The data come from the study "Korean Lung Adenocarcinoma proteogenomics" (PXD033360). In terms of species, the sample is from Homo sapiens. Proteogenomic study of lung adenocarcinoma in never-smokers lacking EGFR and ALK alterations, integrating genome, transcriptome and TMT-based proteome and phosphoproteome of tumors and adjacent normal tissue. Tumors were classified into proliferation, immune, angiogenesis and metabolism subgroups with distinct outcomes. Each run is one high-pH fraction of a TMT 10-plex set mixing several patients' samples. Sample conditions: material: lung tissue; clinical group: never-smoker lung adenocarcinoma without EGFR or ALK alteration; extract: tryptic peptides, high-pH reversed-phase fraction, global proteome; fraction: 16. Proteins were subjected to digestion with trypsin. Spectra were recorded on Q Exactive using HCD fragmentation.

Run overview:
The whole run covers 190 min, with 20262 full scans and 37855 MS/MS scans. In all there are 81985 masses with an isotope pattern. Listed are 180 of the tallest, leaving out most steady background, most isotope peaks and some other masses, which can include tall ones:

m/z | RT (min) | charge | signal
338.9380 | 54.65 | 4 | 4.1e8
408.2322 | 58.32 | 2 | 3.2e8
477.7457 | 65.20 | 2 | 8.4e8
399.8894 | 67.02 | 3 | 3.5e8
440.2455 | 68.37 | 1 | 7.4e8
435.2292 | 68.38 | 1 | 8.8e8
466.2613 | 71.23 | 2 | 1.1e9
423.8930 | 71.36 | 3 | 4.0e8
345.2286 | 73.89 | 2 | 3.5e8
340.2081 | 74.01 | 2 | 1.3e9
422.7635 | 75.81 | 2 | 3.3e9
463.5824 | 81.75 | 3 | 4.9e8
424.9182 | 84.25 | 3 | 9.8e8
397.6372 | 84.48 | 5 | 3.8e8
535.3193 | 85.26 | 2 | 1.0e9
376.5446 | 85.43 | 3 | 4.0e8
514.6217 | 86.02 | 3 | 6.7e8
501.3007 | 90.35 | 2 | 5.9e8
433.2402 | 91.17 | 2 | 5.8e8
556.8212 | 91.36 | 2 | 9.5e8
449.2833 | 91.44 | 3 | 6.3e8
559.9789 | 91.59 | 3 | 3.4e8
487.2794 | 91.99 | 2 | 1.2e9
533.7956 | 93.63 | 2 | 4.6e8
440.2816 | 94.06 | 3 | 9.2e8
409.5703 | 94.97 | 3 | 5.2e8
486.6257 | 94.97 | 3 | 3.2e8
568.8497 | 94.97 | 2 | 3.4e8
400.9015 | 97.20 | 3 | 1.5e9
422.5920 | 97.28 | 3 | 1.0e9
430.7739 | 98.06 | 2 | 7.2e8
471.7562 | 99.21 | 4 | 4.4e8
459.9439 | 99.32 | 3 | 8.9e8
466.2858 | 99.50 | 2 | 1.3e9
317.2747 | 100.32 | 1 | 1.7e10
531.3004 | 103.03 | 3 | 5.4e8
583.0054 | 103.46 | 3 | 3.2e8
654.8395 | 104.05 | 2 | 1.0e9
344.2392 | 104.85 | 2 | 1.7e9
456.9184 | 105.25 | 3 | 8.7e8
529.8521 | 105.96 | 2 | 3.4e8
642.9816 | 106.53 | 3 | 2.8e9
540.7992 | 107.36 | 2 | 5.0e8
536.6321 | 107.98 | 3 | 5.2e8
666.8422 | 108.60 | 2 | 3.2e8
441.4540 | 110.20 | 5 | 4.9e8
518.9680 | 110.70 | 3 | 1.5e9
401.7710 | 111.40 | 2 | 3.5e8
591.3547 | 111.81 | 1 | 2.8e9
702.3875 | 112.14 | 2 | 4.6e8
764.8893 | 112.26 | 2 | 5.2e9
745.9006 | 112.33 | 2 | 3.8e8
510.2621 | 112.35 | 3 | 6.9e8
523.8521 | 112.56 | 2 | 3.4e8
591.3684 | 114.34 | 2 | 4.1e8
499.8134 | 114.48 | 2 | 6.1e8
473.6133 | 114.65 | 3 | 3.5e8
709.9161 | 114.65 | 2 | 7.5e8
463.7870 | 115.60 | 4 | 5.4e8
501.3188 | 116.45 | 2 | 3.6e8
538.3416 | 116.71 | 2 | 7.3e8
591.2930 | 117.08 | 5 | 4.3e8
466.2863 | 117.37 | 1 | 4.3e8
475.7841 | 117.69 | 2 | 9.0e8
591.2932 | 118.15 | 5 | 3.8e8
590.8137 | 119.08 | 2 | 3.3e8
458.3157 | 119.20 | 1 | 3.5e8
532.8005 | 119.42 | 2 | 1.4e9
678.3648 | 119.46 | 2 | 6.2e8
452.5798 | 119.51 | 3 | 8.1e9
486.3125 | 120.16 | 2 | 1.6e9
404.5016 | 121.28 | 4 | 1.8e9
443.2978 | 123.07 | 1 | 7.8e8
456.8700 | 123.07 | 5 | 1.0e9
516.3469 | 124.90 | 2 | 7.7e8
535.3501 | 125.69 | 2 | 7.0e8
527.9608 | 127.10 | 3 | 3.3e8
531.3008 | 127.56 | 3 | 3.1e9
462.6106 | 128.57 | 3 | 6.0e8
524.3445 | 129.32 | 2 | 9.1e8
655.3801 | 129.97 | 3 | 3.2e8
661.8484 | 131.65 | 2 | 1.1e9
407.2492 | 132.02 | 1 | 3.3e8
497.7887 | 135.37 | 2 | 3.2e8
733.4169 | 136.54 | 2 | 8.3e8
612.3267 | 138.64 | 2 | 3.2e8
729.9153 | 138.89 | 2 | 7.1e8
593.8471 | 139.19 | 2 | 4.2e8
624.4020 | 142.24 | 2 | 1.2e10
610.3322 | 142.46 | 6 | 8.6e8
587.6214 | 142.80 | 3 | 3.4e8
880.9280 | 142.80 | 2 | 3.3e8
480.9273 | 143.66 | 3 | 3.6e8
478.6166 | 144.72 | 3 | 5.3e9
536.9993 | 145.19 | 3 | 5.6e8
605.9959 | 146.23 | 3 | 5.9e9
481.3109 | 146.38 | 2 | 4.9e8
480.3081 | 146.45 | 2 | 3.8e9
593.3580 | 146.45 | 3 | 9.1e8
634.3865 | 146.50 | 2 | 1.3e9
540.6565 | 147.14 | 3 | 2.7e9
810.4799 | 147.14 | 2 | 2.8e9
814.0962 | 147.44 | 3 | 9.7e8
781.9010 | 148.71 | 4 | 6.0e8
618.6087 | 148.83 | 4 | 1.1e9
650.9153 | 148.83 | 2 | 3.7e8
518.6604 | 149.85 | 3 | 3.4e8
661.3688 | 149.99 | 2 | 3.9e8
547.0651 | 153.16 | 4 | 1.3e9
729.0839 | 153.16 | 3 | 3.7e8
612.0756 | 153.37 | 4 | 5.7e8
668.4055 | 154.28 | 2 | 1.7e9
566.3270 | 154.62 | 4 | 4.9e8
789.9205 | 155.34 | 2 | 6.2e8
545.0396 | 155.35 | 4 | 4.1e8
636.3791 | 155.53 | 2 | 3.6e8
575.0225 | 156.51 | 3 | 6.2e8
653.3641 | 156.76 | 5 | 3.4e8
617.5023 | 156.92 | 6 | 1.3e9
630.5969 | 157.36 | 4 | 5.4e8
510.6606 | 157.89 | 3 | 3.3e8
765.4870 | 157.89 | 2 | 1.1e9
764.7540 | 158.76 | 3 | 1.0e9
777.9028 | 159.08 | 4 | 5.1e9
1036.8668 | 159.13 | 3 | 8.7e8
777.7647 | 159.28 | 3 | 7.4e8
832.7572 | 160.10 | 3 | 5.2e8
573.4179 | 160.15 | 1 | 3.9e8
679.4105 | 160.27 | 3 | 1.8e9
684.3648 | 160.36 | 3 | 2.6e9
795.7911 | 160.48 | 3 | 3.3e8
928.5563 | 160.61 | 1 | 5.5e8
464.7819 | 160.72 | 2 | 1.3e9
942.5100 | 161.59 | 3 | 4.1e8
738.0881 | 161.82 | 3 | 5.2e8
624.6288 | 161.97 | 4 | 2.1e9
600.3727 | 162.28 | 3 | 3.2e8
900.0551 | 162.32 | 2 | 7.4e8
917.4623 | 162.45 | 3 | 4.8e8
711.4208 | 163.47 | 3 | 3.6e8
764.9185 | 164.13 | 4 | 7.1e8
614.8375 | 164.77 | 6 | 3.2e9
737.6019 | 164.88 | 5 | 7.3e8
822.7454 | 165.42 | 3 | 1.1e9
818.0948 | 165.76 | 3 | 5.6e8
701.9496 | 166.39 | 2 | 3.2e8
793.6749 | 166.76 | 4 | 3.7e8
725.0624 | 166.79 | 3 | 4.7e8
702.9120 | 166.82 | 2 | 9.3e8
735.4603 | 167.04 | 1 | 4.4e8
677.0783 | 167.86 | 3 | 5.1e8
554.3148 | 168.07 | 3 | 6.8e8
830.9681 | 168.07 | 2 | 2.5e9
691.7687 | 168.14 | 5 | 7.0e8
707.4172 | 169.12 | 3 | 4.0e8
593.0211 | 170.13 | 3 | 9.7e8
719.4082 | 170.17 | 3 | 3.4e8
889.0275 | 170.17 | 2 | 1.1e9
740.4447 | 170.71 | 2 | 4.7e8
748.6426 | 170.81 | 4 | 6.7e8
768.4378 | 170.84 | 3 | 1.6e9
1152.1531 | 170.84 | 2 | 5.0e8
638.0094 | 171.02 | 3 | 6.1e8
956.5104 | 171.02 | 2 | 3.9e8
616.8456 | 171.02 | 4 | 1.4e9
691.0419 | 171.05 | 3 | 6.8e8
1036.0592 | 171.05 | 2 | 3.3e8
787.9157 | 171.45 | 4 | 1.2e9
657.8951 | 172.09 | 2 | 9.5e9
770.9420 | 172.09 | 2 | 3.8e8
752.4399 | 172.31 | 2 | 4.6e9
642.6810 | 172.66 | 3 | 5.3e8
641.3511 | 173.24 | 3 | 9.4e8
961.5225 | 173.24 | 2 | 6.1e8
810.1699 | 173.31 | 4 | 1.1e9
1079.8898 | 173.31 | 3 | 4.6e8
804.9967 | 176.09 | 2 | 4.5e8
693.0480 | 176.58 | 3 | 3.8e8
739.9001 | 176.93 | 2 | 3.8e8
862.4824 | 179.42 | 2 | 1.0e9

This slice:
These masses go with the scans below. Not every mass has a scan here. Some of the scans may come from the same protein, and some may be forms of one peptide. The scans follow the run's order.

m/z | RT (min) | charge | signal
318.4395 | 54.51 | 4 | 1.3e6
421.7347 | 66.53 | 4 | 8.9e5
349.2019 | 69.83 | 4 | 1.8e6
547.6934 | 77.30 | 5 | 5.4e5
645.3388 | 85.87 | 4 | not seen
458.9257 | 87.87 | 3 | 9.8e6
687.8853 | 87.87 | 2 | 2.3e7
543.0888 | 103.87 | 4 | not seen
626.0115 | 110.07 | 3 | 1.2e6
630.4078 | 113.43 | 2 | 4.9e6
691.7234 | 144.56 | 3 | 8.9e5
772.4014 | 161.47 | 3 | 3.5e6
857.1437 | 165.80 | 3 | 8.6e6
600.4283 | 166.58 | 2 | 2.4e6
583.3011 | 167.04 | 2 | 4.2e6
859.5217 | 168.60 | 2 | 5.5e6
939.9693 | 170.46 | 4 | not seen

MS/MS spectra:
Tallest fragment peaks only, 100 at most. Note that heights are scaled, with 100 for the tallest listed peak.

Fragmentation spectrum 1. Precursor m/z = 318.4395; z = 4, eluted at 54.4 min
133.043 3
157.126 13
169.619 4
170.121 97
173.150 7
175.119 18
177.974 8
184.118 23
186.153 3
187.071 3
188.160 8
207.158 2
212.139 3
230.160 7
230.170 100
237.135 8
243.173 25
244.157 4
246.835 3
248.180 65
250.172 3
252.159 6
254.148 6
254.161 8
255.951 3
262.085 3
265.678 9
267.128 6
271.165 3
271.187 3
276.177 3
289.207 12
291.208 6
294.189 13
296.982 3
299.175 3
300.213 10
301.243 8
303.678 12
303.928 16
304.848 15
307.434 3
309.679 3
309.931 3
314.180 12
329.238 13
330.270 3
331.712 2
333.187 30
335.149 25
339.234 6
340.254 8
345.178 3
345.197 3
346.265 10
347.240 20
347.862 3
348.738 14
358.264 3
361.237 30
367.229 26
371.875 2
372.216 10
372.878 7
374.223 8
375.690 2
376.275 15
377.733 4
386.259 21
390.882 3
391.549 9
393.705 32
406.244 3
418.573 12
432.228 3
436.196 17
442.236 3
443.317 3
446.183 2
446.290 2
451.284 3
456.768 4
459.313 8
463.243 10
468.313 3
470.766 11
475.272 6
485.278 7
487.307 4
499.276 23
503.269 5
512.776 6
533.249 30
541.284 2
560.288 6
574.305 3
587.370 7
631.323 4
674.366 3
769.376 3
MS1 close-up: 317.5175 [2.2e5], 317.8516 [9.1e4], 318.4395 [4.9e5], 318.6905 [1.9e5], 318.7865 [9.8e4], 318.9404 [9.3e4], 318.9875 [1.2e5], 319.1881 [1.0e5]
Interpretation: (tmt)-VRPRPTC(cam)R
Confidence in the match: confident
Fragment matches: y_1 = 175.12; y_2 = 335.15; y_3 = 436.20; y_4 = 533.25; y_4 2+ = 267.13; y_5 2+ = 345.18; y_6 2+ = 393.71; b_1 = 329.24; b_2 2+ = 243.17; b_4 3+ = 246.84; y_6-NH3 = 769.38; y_7-NH3 2+ = 463.24; b_2-NH3 = 468.31; b_4-NH3 2+ = 361.24; a_1 = 301.24; prec-NH3 4+ = 314.18; C(cam) immonium = 133.04; intact tag = 230.17

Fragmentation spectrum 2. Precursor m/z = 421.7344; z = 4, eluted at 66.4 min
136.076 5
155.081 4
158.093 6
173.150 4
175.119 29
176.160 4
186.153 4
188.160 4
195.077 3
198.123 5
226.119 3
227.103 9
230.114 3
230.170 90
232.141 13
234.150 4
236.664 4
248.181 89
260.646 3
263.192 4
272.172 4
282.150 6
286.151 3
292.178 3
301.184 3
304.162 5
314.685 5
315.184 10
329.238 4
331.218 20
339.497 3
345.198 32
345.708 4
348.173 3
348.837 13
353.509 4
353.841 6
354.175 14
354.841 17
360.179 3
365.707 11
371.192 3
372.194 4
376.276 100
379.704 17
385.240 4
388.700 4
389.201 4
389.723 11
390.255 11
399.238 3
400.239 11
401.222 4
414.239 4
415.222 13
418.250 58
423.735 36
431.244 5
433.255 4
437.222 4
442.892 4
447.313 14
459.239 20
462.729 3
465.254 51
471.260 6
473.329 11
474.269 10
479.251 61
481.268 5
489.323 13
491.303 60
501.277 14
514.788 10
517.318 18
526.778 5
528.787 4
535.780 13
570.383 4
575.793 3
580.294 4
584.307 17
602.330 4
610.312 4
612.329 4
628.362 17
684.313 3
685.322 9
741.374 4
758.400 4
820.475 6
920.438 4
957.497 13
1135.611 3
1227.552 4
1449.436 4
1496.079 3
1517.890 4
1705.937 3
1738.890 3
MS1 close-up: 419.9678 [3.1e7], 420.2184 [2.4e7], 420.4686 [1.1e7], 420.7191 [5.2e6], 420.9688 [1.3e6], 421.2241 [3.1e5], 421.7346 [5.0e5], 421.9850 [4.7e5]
Interpretation: (tmt)-RNEEAQVHDK(tmt)
Confidence in the match: confident
Fragment matches: y_1 = 376.28; y_2 = 491.30; y_3 = 628.36; y_3 2+ = 314.69; b_3 2+ = 315.18; b_4 = 758.40; b_4 2+ = 379.70; b_5 2+ = 415.22; b_6 = 957.50; b_6 2+ = 479.25; b_7 2+ = 528.79; b_3-NH3 = 612.33; b_4-NH3 = 741.37; b_4-NH3 2+ = 371.19; intact tag = 230.17

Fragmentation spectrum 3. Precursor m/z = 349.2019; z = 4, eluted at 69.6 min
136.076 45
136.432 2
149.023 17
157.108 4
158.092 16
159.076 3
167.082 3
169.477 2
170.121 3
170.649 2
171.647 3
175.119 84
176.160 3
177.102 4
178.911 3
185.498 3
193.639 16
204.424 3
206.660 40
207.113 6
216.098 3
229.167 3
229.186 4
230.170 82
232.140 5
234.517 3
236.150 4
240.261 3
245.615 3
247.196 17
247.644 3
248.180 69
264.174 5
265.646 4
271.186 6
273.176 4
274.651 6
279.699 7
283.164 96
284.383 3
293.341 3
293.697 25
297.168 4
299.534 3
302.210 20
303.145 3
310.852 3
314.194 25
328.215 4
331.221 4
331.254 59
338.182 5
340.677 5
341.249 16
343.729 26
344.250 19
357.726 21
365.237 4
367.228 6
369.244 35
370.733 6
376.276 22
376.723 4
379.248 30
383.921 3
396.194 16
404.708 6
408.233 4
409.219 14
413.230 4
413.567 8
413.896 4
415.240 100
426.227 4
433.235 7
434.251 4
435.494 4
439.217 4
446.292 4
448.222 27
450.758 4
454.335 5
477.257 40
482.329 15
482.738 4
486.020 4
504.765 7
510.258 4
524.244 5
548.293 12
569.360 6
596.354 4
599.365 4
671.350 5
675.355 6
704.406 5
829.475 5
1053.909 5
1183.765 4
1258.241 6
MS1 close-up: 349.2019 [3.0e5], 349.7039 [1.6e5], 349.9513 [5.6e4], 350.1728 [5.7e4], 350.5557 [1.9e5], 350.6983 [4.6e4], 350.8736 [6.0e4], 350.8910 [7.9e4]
Interpretation: (tmt)-RLSQDAYRR
Confidence in the match: confident
Fragment matches: y_1 = 175.12; y_2 = 331.22; y_3 2+ = 247.64; y_4 2+ = 283.16; y_5 2+ = 340.68; y_6 2+ = 404.71; y_7 2+ = 448.22; y_8 2+ = 504.77; b_1 2+ = 193.64; b_3 2+ = 293.70; b_4 2+ = 357.73; b_5 = 829.48; b_5 2+ = 415.24; b_6 2+ = 450.76; y_1-H2O = 157.11; y_1-NH3 = 158.09; y_2-NH3 = 314.19; y_3-NH3 = 477.26; y_4-NH3 = 548.29; y_4-NH3 2+ = 274.65; y_6-NH3 2+ = 396.19; y_7-H2O 2+ = 439.22; b_2-NH3 = 482.33; b_3-NH3 = 569.36; int SQ = 216.10; Y immonium = 136.08; intact tag = 230.17

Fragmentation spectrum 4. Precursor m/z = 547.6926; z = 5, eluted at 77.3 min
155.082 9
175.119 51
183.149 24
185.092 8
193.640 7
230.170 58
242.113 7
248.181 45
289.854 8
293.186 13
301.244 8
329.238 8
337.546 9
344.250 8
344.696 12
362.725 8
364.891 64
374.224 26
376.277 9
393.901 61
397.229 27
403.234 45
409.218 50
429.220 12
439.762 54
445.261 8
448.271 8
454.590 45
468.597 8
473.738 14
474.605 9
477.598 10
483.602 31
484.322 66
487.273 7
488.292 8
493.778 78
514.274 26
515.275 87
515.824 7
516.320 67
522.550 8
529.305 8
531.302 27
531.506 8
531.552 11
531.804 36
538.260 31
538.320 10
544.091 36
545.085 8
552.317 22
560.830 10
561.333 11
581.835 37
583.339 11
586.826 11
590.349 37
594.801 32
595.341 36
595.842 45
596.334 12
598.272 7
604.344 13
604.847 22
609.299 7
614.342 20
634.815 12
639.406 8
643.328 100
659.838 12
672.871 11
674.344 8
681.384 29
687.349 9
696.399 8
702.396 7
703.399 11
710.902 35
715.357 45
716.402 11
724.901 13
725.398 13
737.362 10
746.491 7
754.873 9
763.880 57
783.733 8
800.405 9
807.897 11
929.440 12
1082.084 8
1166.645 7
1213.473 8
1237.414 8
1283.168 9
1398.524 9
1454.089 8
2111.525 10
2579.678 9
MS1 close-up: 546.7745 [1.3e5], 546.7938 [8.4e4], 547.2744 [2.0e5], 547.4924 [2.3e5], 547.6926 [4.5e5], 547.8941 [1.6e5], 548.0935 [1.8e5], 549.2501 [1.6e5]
Interpretation: (tmt)-RQARPGPQSPGSPLEEERQTQR at M+1
Confidence in the match: confident
Fragment matches: y_1 = 175.12; y_5 2+ = 344.70; y_6 2+ = 409.22; y_7 2+ = 473.74; y_8 2+ = 538.26; y_9 2+ = 594.80; y_10 2+ = 643.33; y_10 3+ = 429.22; y_12 2+ = 715.36; y_13 2+ = 763.88; b_1 2+ = 193.64; b_3 2+ = 293.19; b_6 2+ = 448.27; b_8 2+ = 560.83; b_8 3+ = 374.22; b_9 2+ = 604.34; b_9 3+ = 403.23; b_11 2+ = 681.38; b_11 3+ = 454.59; b_12 2+ = 724.90; b_12 3+ = 483.60; y_4-H2O = 514.27; y_6-NH3 = 800.41; y_7-NH3 = 929.44; y_10-NH3 2+ = 634.82; y_13-H2O 2+ = 754.87; b_4-NH3 2+ = 362.73; b_6-NH3 2+ = 439.76; b_7-NH3 2+ = 488.29; b_8-NH3 2+ = 552.32; b_9-H2O 2+ = 595.34; b_11-NH3 2+ = 672.87; prec-NH3 5+ = 544.09; int PG = 155.08; int SP = 185.09; int SPG = 242.11; int PLEEE = 598.27; intact tag = 230.17; y_4-H2O M+1 = 515.28; b_8 2+ M+1 = 561.33; b_9-H2O 2+ M+1 = 595.84; b_9 2+ M+1 = 604.85; b_12 2+ M+1 = 725.40

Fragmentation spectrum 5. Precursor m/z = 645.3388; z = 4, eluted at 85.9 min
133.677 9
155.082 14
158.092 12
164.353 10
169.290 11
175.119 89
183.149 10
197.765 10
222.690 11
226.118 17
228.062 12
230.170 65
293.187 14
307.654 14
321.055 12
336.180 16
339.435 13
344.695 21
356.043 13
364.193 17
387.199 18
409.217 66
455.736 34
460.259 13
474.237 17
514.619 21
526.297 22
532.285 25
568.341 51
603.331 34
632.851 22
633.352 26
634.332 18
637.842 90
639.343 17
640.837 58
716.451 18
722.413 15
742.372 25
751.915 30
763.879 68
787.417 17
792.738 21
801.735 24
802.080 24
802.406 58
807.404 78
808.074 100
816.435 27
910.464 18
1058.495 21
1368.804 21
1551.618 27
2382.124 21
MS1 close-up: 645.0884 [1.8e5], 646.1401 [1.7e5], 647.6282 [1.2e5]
Interpretation: (tmt)-QARPGPQSPGSPLEEERQTQR at M+1
Confidence in the match: confident
Fragment matches: y_1 = 175.12; y_4 = 532.29; y_5 2+ = 344.70; y_6 2+ = 409.22; y_13 2+ = 763.88; y_14 2+ = 807.40; b_3 2+ = 293.19; b_8 2+ = 526.30; b_10 2+ = 603.33; b_13 2+ = 751.92; b_14 2+ = 816.44; b_20 3+ = 801.74; y_1-NH3 = 158.09; y_3-NH3 = 387.20; y_5-NH3 2+ = 336.18; y_8-NH3 = 1058.50; b_3-NH3 = 568.34; b_5-NH3 = 722.41; b_11-H2O 2+ = 637.84; prec-NH3 4+ = 640.84; int PG = 155.08; int PQ = 226.12; intact tag = 230.17

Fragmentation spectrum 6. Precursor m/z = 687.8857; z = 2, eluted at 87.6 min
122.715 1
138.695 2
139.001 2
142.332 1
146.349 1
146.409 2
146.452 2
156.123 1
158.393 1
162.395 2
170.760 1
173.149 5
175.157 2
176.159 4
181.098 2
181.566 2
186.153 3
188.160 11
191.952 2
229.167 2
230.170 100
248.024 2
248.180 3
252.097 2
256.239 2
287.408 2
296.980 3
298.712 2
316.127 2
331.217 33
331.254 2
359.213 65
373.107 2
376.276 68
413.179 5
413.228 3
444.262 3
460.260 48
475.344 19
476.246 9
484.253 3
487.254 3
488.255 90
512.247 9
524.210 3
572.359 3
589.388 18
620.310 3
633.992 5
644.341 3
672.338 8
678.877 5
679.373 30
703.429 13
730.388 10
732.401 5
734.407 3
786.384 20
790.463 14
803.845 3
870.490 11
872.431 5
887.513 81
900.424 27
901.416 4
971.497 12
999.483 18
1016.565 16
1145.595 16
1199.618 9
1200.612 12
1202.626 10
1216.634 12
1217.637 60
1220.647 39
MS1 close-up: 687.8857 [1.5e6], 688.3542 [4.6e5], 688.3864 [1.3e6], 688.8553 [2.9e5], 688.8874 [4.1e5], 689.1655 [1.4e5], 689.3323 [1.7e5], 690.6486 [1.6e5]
Interpretation: (tmt)-EEPSNNVK(tmt)
Confidence in the match: confident
Fragment matches: y_1 = 376.28; y_2 = 475.34; y_3 = 589.39; y_4 = 703.43; y_5 = 790.46; y_6 = 887.51; y_6 2+ = 444.26; y_7 = 1016.57; b_1 = 359.21; b_2 = 488.26; b_4 = 672.34; b_5 = 786.38; b_6 = 900.42; b_7 = 999.48; y_3-NH3 = 572.36; y_6-NH3 = 870.49; a_1 = 331.22; a_2 = 460.26; a_4 = 644.34; a_6 = 872.43; a_7 = 971.50; prec-H2O 2+ = 678.88; prec-NH3 2+ = 679.37; int SNN = 316.13; int PSNN = 413.18; int PSNNV = 512.25; intact tag = 230.17

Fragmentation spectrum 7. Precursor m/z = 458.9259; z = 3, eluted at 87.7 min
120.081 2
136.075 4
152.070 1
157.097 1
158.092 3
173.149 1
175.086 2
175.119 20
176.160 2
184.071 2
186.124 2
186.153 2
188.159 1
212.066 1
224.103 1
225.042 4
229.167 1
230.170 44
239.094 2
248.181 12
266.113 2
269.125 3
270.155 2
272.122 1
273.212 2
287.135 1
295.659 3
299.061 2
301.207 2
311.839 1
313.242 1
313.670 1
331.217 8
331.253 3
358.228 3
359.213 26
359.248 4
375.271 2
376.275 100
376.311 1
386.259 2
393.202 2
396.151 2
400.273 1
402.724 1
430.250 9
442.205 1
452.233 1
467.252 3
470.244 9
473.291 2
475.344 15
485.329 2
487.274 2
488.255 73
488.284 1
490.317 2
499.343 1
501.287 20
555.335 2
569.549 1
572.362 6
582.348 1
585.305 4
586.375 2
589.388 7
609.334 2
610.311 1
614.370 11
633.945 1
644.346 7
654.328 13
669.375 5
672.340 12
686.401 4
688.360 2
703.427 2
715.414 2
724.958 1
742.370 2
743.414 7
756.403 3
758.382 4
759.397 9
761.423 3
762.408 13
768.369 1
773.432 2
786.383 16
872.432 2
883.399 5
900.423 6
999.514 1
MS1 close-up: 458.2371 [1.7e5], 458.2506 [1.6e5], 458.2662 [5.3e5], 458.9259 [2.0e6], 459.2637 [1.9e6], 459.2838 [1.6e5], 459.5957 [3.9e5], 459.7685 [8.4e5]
The same neutral mass as scan 6, in a different charge state and at about the same time. Shared peaks include scan 6's b_2, b_4, b_5, b_6, y_1, y_2, y_3 and y_4.
Interpretation: (tmt)-EEPSNNVK(tmt)
Confidence in the match: confident
Fragment matches: y_1 = 376.28; y_2 = 475.34; y_3 = 589.39; y_4 = 703.43; b_1 = 359.21; b_2 = 488.26; b_3 = 585.31; b_4 = 672.34; b_5 = 786.38; b_6 = 900.42; y_1-NH3 = 359.25; y_3-NH3 = 572.36; y_4-NH3 = 686.40; y_5-NH3 = 773.43; b_2-H2O = 470.24; b_4-H2O = 654.33; b_5-H2O = 768.37; b_6-NH3 = 883.40; a_1 = 331.22; a_4 = 644.35; a_6 = 872.43; intact tag = 230.17

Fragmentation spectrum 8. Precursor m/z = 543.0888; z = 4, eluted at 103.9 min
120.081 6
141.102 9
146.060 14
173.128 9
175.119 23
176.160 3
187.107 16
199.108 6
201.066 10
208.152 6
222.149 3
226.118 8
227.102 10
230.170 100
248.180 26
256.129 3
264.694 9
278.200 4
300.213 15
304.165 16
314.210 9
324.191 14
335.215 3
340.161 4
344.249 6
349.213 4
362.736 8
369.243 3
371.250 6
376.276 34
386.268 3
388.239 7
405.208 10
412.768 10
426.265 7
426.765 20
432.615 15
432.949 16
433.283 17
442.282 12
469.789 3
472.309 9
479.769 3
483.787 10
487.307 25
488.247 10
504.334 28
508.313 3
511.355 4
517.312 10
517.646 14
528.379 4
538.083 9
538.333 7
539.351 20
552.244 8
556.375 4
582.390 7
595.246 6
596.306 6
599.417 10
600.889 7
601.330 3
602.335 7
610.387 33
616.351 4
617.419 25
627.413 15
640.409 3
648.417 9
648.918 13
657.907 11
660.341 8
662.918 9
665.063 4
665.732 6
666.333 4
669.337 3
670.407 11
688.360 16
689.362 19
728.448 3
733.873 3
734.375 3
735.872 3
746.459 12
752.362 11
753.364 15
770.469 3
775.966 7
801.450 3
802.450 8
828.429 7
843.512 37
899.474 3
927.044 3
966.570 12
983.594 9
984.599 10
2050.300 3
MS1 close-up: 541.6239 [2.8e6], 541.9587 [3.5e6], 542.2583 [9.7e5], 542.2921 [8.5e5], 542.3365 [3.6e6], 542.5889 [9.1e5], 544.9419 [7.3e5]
Interpretation: (tmt)-RGLAPQNK(tmt)PELQK(tmt) at M+3
Confidence in the match: confident
Fragment matches: y_1 = 376.28; y_2 = 504.33; y_3 = 617.42; y_4 = 746.46; y_5 = 843.51; y_6 2+ = 600.89; y_7 2+ = 657.91; y_9 2+ = 770.47; b_1 = 386.27; b_2 2+ = 222.15; b_3 = 556.38; b_4 = 627.41; b_4 2+ = 314.21; b_5 2+ = 362.74; b_6 2+ = 426.77; b_7 = 966.57; b_7 2+ = 483.79; b_10 3+ = 517.31; y_2-NH3 = 487.31; y_4-H2O = 728.45; b_2-NH3 = 426.27; b_3-NH3 = 539.35; b_4-NH3 = 610.39; a_3 = 528.38; a_4 = 599.42; prec-NH3 4+ = 538.08; int PQN = 340.16; intact tag = 230.17; b_10 3+ M+1 = 517.65; prec-NH3 4+ M+1 = 538.33

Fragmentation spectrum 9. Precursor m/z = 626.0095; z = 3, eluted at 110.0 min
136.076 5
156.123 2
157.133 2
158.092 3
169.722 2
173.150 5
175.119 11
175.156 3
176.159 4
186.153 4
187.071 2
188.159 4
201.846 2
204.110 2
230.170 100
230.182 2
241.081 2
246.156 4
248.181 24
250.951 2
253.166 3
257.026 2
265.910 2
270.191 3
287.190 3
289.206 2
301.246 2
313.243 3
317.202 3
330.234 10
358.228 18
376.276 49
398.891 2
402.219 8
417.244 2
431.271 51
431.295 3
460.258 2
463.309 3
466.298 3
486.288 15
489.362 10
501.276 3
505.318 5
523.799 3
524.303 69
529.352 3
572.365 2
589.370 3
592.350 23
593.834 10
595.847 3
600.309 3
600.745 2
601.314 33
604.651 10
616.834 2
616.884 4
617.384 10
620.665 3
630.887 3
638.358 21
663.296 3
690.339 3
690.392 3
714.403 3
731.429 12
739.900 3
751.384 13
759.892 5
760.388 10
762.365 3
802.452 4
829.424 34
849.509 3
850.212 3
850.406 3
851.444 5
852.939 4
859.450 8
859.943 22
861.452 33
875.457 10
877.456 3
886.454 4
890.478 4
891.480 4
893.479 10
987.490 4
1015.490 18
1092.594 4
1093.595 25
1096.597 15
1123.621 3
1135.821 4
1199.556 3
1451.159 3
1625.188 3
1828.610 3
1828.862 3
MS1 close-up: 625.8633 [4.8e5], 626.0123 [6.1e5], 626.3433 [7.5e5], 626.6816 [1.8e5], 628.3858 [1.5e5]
Interpretation: (tmt)-QQDLDGELRSEK(tmt)
Confidence in the match: confident
Fragment matches: y_1 = 376.28; y_2 = 505.32; y_2 2+ = 253.17; y_3 = 592.35; y_5 2+ = 431.27; y_7 2+ = 524.30; y_9 2+ = 638.36; b_1 = 358.23; b_2 = 486.29; b_3 = 601.31; b_4 = 714.40; b_5 = 829.42; b_6 = 886.45; b_7 = 1015.49; y_4-NH3 = 731.43; y_11-NH3 2+ = 751.38; a_1 = 330.23; a_7 = 987.49; int GE = 187.07; int LR = 270.19; intact tag = 230.17

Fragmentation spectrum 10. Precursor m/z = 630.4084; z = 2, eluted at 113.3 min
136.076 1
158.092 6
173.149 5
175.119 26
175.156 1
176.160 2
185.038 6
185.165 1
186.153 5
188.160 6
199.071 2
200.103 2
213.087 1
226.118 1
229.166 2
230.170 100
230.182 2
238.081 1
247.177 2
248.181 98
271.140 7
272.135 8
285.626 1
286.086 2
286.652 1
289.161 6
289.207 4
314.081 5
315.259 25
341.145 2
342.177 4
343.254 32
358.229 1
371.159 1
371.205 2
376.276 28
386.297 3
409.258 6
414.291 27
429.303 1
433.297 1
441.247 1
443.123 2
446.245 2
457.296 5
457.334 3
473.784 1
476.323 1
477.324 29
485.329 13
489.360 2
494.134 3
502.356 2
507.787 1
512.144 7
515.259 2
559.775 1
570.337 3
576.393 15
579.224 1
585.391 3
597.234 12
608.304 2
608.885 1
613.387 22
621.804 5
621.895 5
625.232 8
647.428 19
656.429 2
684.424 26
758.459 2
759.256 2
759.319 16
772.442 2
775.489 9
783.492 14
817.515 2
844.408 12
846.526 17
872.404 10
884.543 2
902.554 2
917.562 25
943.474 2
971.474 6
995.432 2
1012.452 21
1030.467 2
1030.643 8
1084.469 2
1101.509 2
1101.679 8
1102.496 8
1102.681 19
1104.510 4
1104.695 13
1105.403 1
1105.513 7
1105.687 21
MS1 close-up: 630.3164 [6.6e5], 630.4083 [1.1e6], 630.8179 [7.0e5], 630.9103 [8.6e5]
Interpretation: (tmt)-IAAQAVTK(tmt)
Confidence in the match: confident
Fragment matches: y_1 = 376.28; y_2 = 477.32; y_3 = 576.39; y_4 = 647.43; y_5 = 775.49; y_6 = 846.53; y_7 = 917.56; b_1 = 343.25; b_2 = 414.29; b_3 = 485.33; b_4 = 613.39; b_5 = 684.42; b_6 = 783.49; b_7 = 884.54; y_5-NH3 = 758.46; a_1 = 315.26; a_2 = 386.30; a_3 = 457.33; a_4 = 585.39; a_5 = 656.43; prec-NH3 2+ = 621.90; int AAQ = 271.14; int AAQA = 342.18; intact tag = 230.17

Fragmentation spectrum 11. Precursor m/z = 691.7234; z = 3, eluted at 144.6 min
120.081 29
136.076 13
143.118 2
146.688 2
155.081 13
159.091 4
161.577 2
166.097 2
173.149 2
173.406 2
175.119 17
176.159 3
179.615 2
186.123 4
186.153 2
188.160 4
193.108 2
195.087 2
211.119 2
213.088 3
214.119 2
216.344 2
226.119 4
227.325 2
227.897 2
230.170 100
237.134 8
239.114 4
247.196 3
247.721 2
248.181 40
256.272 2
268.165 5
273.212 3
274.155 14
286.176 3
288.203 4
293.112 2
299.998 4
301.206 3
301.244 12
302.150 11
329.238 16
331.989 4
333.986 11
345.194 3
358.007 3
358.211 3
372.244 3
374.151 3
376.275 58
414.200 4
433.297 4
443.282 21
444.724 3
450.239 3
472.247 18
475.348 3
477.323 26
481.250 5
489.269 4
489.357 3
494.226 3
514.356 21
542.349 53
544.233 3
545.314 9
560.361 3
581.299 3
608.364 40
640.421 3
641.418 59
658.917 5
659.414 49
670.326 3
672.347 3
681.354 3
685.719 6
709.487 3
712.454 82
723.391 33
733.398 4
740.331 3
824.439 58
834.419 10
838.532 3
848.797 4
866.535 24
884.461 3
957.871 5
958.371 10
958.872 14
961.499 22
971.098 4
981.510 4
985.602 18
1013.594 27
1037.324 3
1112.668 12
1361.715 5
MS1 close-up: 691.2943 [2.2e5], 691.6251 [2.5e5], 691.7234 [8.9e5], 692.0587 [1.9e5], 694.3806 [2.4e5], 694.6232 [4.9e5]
Interpretation: (tmt)-VNVVAPGFVHTDMTK(tmt)
Confidence in the match: confident
Fragment matches: y_1 = 376.28; y_2 = 477.32; y_3 = 608.36; y_4 = 723.39; y_5 = 824.44; y_6 = 961.50; y_6 2+ = 481.25; y_10 = 1361.72; y_10 2+ = 681.35; b_1 = 329.24; b_2 = 443.28; b_3 = 542.35; b_4 = 641.42; b_5 = 712.45; b_7 = 866.54; b_8 = 1013.59; b_9 = 1112.67; b_12 2+ = 733.40; y_6-H2O 2+ = 472.25; y_10-H2O 2+ = 672.35; a_1 = 301.24; a_3 = 514.36; a_7 = 838.53; a_8 = 985.60; prec-H2O 3+ = 685.72; int PG = 155.08; int NV-CO = 186.12; int HT-CO = 211.12; int NV = 214.12; int APG = 226.12; int VH = 237.13; int HT = 239.11; int VAP = 268.17; int PGF = 302.15; F immonium = 120.08; intact tag = 230.17

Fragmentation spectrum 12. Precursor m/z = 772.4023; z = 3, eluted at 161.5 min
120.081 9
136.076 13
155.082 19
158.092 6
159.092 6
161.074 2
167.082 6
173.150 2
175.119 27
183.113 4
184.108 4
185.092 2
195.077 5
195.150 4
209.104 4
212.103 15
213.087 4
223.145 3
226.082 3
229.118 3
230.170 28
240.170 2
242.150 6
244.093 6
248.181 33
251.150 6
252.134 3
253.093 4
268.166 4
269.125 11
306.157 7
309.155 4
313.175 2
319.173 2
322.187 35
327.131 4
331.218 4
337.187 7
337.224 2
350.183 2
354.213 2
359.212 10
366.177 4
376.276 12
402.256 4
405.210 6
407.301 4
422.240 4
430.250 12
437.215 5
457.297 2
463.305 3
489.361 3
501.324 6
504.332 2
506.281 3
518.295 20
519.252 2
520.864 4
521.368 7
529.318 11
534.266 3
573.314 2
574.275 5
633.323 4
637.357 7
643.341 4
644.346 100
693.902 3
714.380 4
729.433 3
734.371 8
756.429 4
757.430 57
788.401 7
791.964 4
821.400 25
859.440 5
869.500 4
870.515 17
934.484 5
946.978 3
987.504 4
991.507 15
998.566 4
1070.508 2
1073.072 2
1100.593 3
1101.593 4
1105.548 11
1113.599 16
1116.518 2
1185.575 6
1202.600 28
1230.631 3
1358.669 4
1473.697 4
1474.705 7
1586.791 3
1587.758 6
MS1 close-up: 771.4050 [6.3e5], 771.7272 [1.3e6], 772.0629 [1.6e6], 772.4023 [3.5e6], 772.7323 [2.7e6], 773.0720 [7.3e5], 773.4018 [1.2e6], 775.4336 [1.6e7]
Interpretation: (tmt)-EAVDLLQDPNGLSTDITER
Confidence in the match: confident
Fragment matches: y_1 = 175.12; y_3 = 405.21; y_4 = 518.30; y_5 = 633.32; y_6 = 734.37; y_7 = 821.40; y_8 = 934.48; y_9 = 991.51; y_10 = 1105.55; y_11 = 1202.60; b_1 = 359.21; b_2 = 430.25; b_3 = 529.32; b_4 = 644.35; b_5 = 757.43; b_6 = 870.52; b_7 = 998.57; b_8 = 1113.60; y_1-NH3 = 158.09; y_11-NH3 = 1185.58; a_1 = 331.22; a_2 = 402.26; a_3 = 501.32; a_5 = 729.43; int PN-CO = 184.11; int DP-CO = 185.09; int PN = 212.10; int DP = 213.09; int DL = 229.12; int LQ = 242.15; int QD = 244.09; int PNG = 269.13; int DPN = 327.13; intact tag = 230.17

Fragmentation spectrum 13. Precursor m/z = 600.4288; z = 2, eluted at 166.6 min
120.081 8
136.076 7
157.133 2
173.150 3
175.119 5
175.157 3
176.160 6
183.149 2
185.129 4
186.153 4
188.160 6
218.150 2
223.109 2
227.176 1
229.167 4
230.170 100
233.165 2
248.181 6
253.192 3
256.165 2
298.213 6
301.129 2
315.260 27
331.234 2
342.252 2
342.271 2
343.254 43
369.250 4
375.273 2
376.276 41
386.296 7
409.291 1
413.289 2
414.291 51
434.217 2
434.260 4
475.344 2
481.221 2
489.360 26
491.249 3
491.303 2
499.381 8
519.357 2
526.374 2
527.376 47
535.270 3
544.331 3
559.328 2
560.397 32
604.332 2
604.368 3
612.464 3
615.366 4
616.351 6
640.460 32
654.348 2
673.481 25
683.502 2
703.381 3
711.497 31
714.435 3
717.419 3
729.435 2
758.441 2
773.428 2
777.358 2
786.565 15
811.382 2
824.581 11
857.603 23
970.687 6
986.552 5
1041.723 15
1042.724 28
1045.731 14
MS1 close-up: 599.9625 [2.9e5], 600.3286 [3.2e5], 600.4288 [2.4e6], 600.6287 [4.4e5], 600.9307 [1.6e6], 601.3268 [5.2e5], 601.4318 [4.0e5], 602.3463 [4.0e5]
Interpretation: (tmt)-LALLALK(tmt)
Confidence in the match: confident
Fragment matches: y_1 = 376.28; y_2 = 489.36; y_3 = 560.40; y_4 = 673.48; y_5 = 786.57; y_6 = 857.60; b_1 = 343.25; b_2 = 414.29; b_3 = 527.38; b_4 = 640.46; b_5 = 711.50; b_6 = 824.58; a_1 = 315.26; a_2 = 386.30; a_3 = 499.38; a_4 = 612.46; a_5 = 683.50; int AL-CO = 157.13; int AL = 185.13; int LL = 227.18; int ALL = 298.21; int ALLA = 369.25; intact tag = 230.17

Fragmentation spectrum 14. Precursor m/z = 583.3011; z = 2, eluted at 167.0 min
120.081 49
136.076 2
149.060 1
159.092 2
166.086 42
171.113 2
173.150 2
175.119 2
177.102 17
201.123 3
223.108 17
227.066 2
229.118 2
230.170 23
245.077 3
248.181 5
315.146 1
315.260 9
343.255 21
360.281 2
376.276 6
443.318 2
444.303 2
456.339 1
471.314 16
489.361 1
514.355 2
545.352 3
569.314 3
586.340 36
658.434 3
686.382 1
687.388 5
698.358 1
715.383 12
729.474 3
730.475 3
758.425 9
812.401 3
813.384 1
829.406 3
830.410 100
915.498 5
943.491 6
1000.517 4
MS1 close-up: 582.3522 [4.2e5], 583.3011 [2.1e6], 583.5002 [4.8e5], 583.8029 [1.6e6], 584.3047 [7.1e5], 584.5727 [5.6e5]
Interpretation: (tmt)-LQDEDLGF
Confidence in the match: confident
Fragment matches: y_1 = 166.09; y_2 = 223.11; b_1 = 343.26; b_2 = 471.31; b_3 = 586.34; b_4 = 715.38; b_5 = 830.41; b_6 = 943.49; b_7 = 1000.52; b_3-NH3 = 569.31; b_4-NH3 = 698.36; b_5-H2O = 812.40; b_5-NH3 = 813.38; a_1 = 315.26; a_2 = 443.32; a_4 = 687.39; a_6 = 915.50; int LG = 171.11; int DL-CO = 201.12; int DE-H2O = 227.07; int DL = 229.12; int DE = 245.08; F immonium = 120.08; intact tag = 230.17

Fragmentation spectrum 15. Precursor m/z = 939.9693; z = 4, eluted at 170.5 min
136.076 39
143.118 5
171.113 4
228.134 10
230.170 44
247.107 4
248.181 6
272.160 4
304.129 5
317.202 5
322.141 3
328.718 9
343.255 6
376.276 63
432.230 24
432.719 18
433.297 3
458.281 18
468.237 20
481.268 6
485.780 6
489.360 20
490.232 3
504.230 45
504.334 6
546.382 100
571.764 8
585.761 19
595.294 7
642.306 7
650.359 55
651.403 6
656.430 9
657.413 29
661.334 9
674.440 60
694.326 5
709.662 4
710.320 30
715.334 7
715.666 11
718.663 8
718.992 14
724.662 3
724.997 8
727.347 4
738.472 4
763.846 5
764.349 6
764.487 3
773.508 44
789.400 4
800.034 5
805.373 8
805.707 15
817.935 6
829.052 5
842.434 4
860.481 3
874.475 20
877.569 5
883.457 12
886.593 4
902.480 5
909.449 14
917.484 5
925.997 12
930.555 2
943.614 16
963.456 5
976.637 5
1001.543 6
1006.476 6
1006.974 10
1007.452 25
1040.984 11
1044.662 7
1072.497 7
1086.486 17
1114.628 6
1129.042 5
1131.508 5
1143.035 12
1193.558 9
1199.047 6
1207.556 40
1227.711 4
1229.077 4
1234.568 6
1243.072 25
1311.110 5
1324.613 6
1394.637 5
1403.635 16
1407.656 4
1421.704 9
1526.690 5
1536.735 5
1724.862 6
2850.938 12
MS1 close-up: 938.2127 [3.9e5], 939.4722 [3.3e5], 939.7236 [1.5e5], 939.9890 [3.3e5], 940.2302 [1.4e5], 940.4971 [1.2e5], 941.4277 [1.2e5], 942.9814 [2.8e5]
Interpretation: (tmt)-SDYDM(ox)VDYLNELRESC(cam)LEAYTGIVQGLK(tmt) at M+1
Confidence in the match: probable
Fragment matches: y_1 = 376.28; y_2 = 489.36; y_3 = 546.38; y_4 = 674.44; y_5 = 773.51; y_6 = 886.59; y_7 = 943.61; y_8 = 1044.66; b_1 = 317.20; b_2 = 432.23; b_3 = 595.29; b_4 = 710.32; y_4-H2O = 656.43; y_4-NH3 = 657.41; b_7-CH4SO = 1007.45; b_11-CH4SO = 1526.69; int TGI = 272.16; int YTG-H2O = 304.13; int YTG = 322.14; Y immonium = 136.08; intact tag = 230.17

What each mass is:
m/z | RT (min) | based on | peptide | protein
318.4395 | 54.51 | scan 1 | (tmt)-VRPRPTC(cam)R | ZC3H18
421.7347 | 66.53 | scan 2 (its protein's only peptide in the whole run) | (tmt)-RNEEAQVHDK(tmt) | TSEN2 (rests on one peptide)
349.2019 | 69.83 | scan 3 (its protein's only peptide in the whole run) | (tmt)-RLSQDAYRR | NCF1B (or a close relative) (rests on one peptide)
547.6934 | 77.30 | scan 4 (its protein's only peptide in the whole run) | (tmt)-RQARPGPQSPGSPLEEERQTQR at M+1 | NCF1B (or a close relative) (rests on one peptide)
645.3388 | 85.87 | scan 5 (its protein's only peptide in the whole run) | (tmt)-QARPGPQSPGSPLEEERQTQR at M+1 | NCF1B (or a close relative) (rests on one peptide)
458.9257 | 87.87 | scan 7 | (tmt)-EEPSNNVK(tmt) | KPNB1
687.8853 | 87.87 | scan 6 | (tmt)-EEPSNNVK(tmt) | KPNB1
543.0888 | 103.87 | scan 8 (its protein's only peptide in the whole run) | (tmt)-RGLAPQNK(tmt)PELQK(tmt) at M+3 | FAM107B (rests on one peptide)
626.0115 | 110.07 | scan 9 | (tmt)-QQDLDGELRSEK(tmt) | CDC5L
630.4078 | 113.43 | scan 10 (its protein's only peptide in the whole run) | (tmt)-IAAQAVTK(tmt) | GIMAP7 (rests on one peptide)
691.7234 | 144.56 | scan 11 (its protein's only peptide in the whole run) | (tmt)-VNVVAPGFVHTDMTK(tmt) | CBR4 (rests on one peptide)
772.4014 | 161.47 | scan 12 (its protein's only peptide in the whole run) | (tmt)-EAVDLLQDPNGLSTDITER | LRCH1 (rests on one peptide)
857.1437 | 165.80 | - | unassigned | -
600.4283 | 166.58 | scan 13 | (tmt)-LALLALK(tmt) | SKIC3
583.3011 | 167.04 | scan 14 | (tmt)-LQDEDLGF | CFB
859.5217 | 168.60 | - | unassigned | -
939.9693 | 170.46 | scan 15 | (tmt)-SDYDM(ox)VDYLNELRESC(cam)LEAYTGIVQGLK(tmt) at M+1 | KPNB1

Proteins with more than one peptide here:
- Scans 3, 4 and 5: 3 peptides of Putative neutrophil cytosol factor 1B (NCF1B, A6NI72). These scans cover residues 319-327 and 338-359 of its 391 residues. Each could also come from a close relative.
- Scans 6, 7 and 15: 2 peptides of Importin subunit beta-1 (KPNB1, Q14974). These scans cover residues 184-191 and 750-777 of its 876 residues.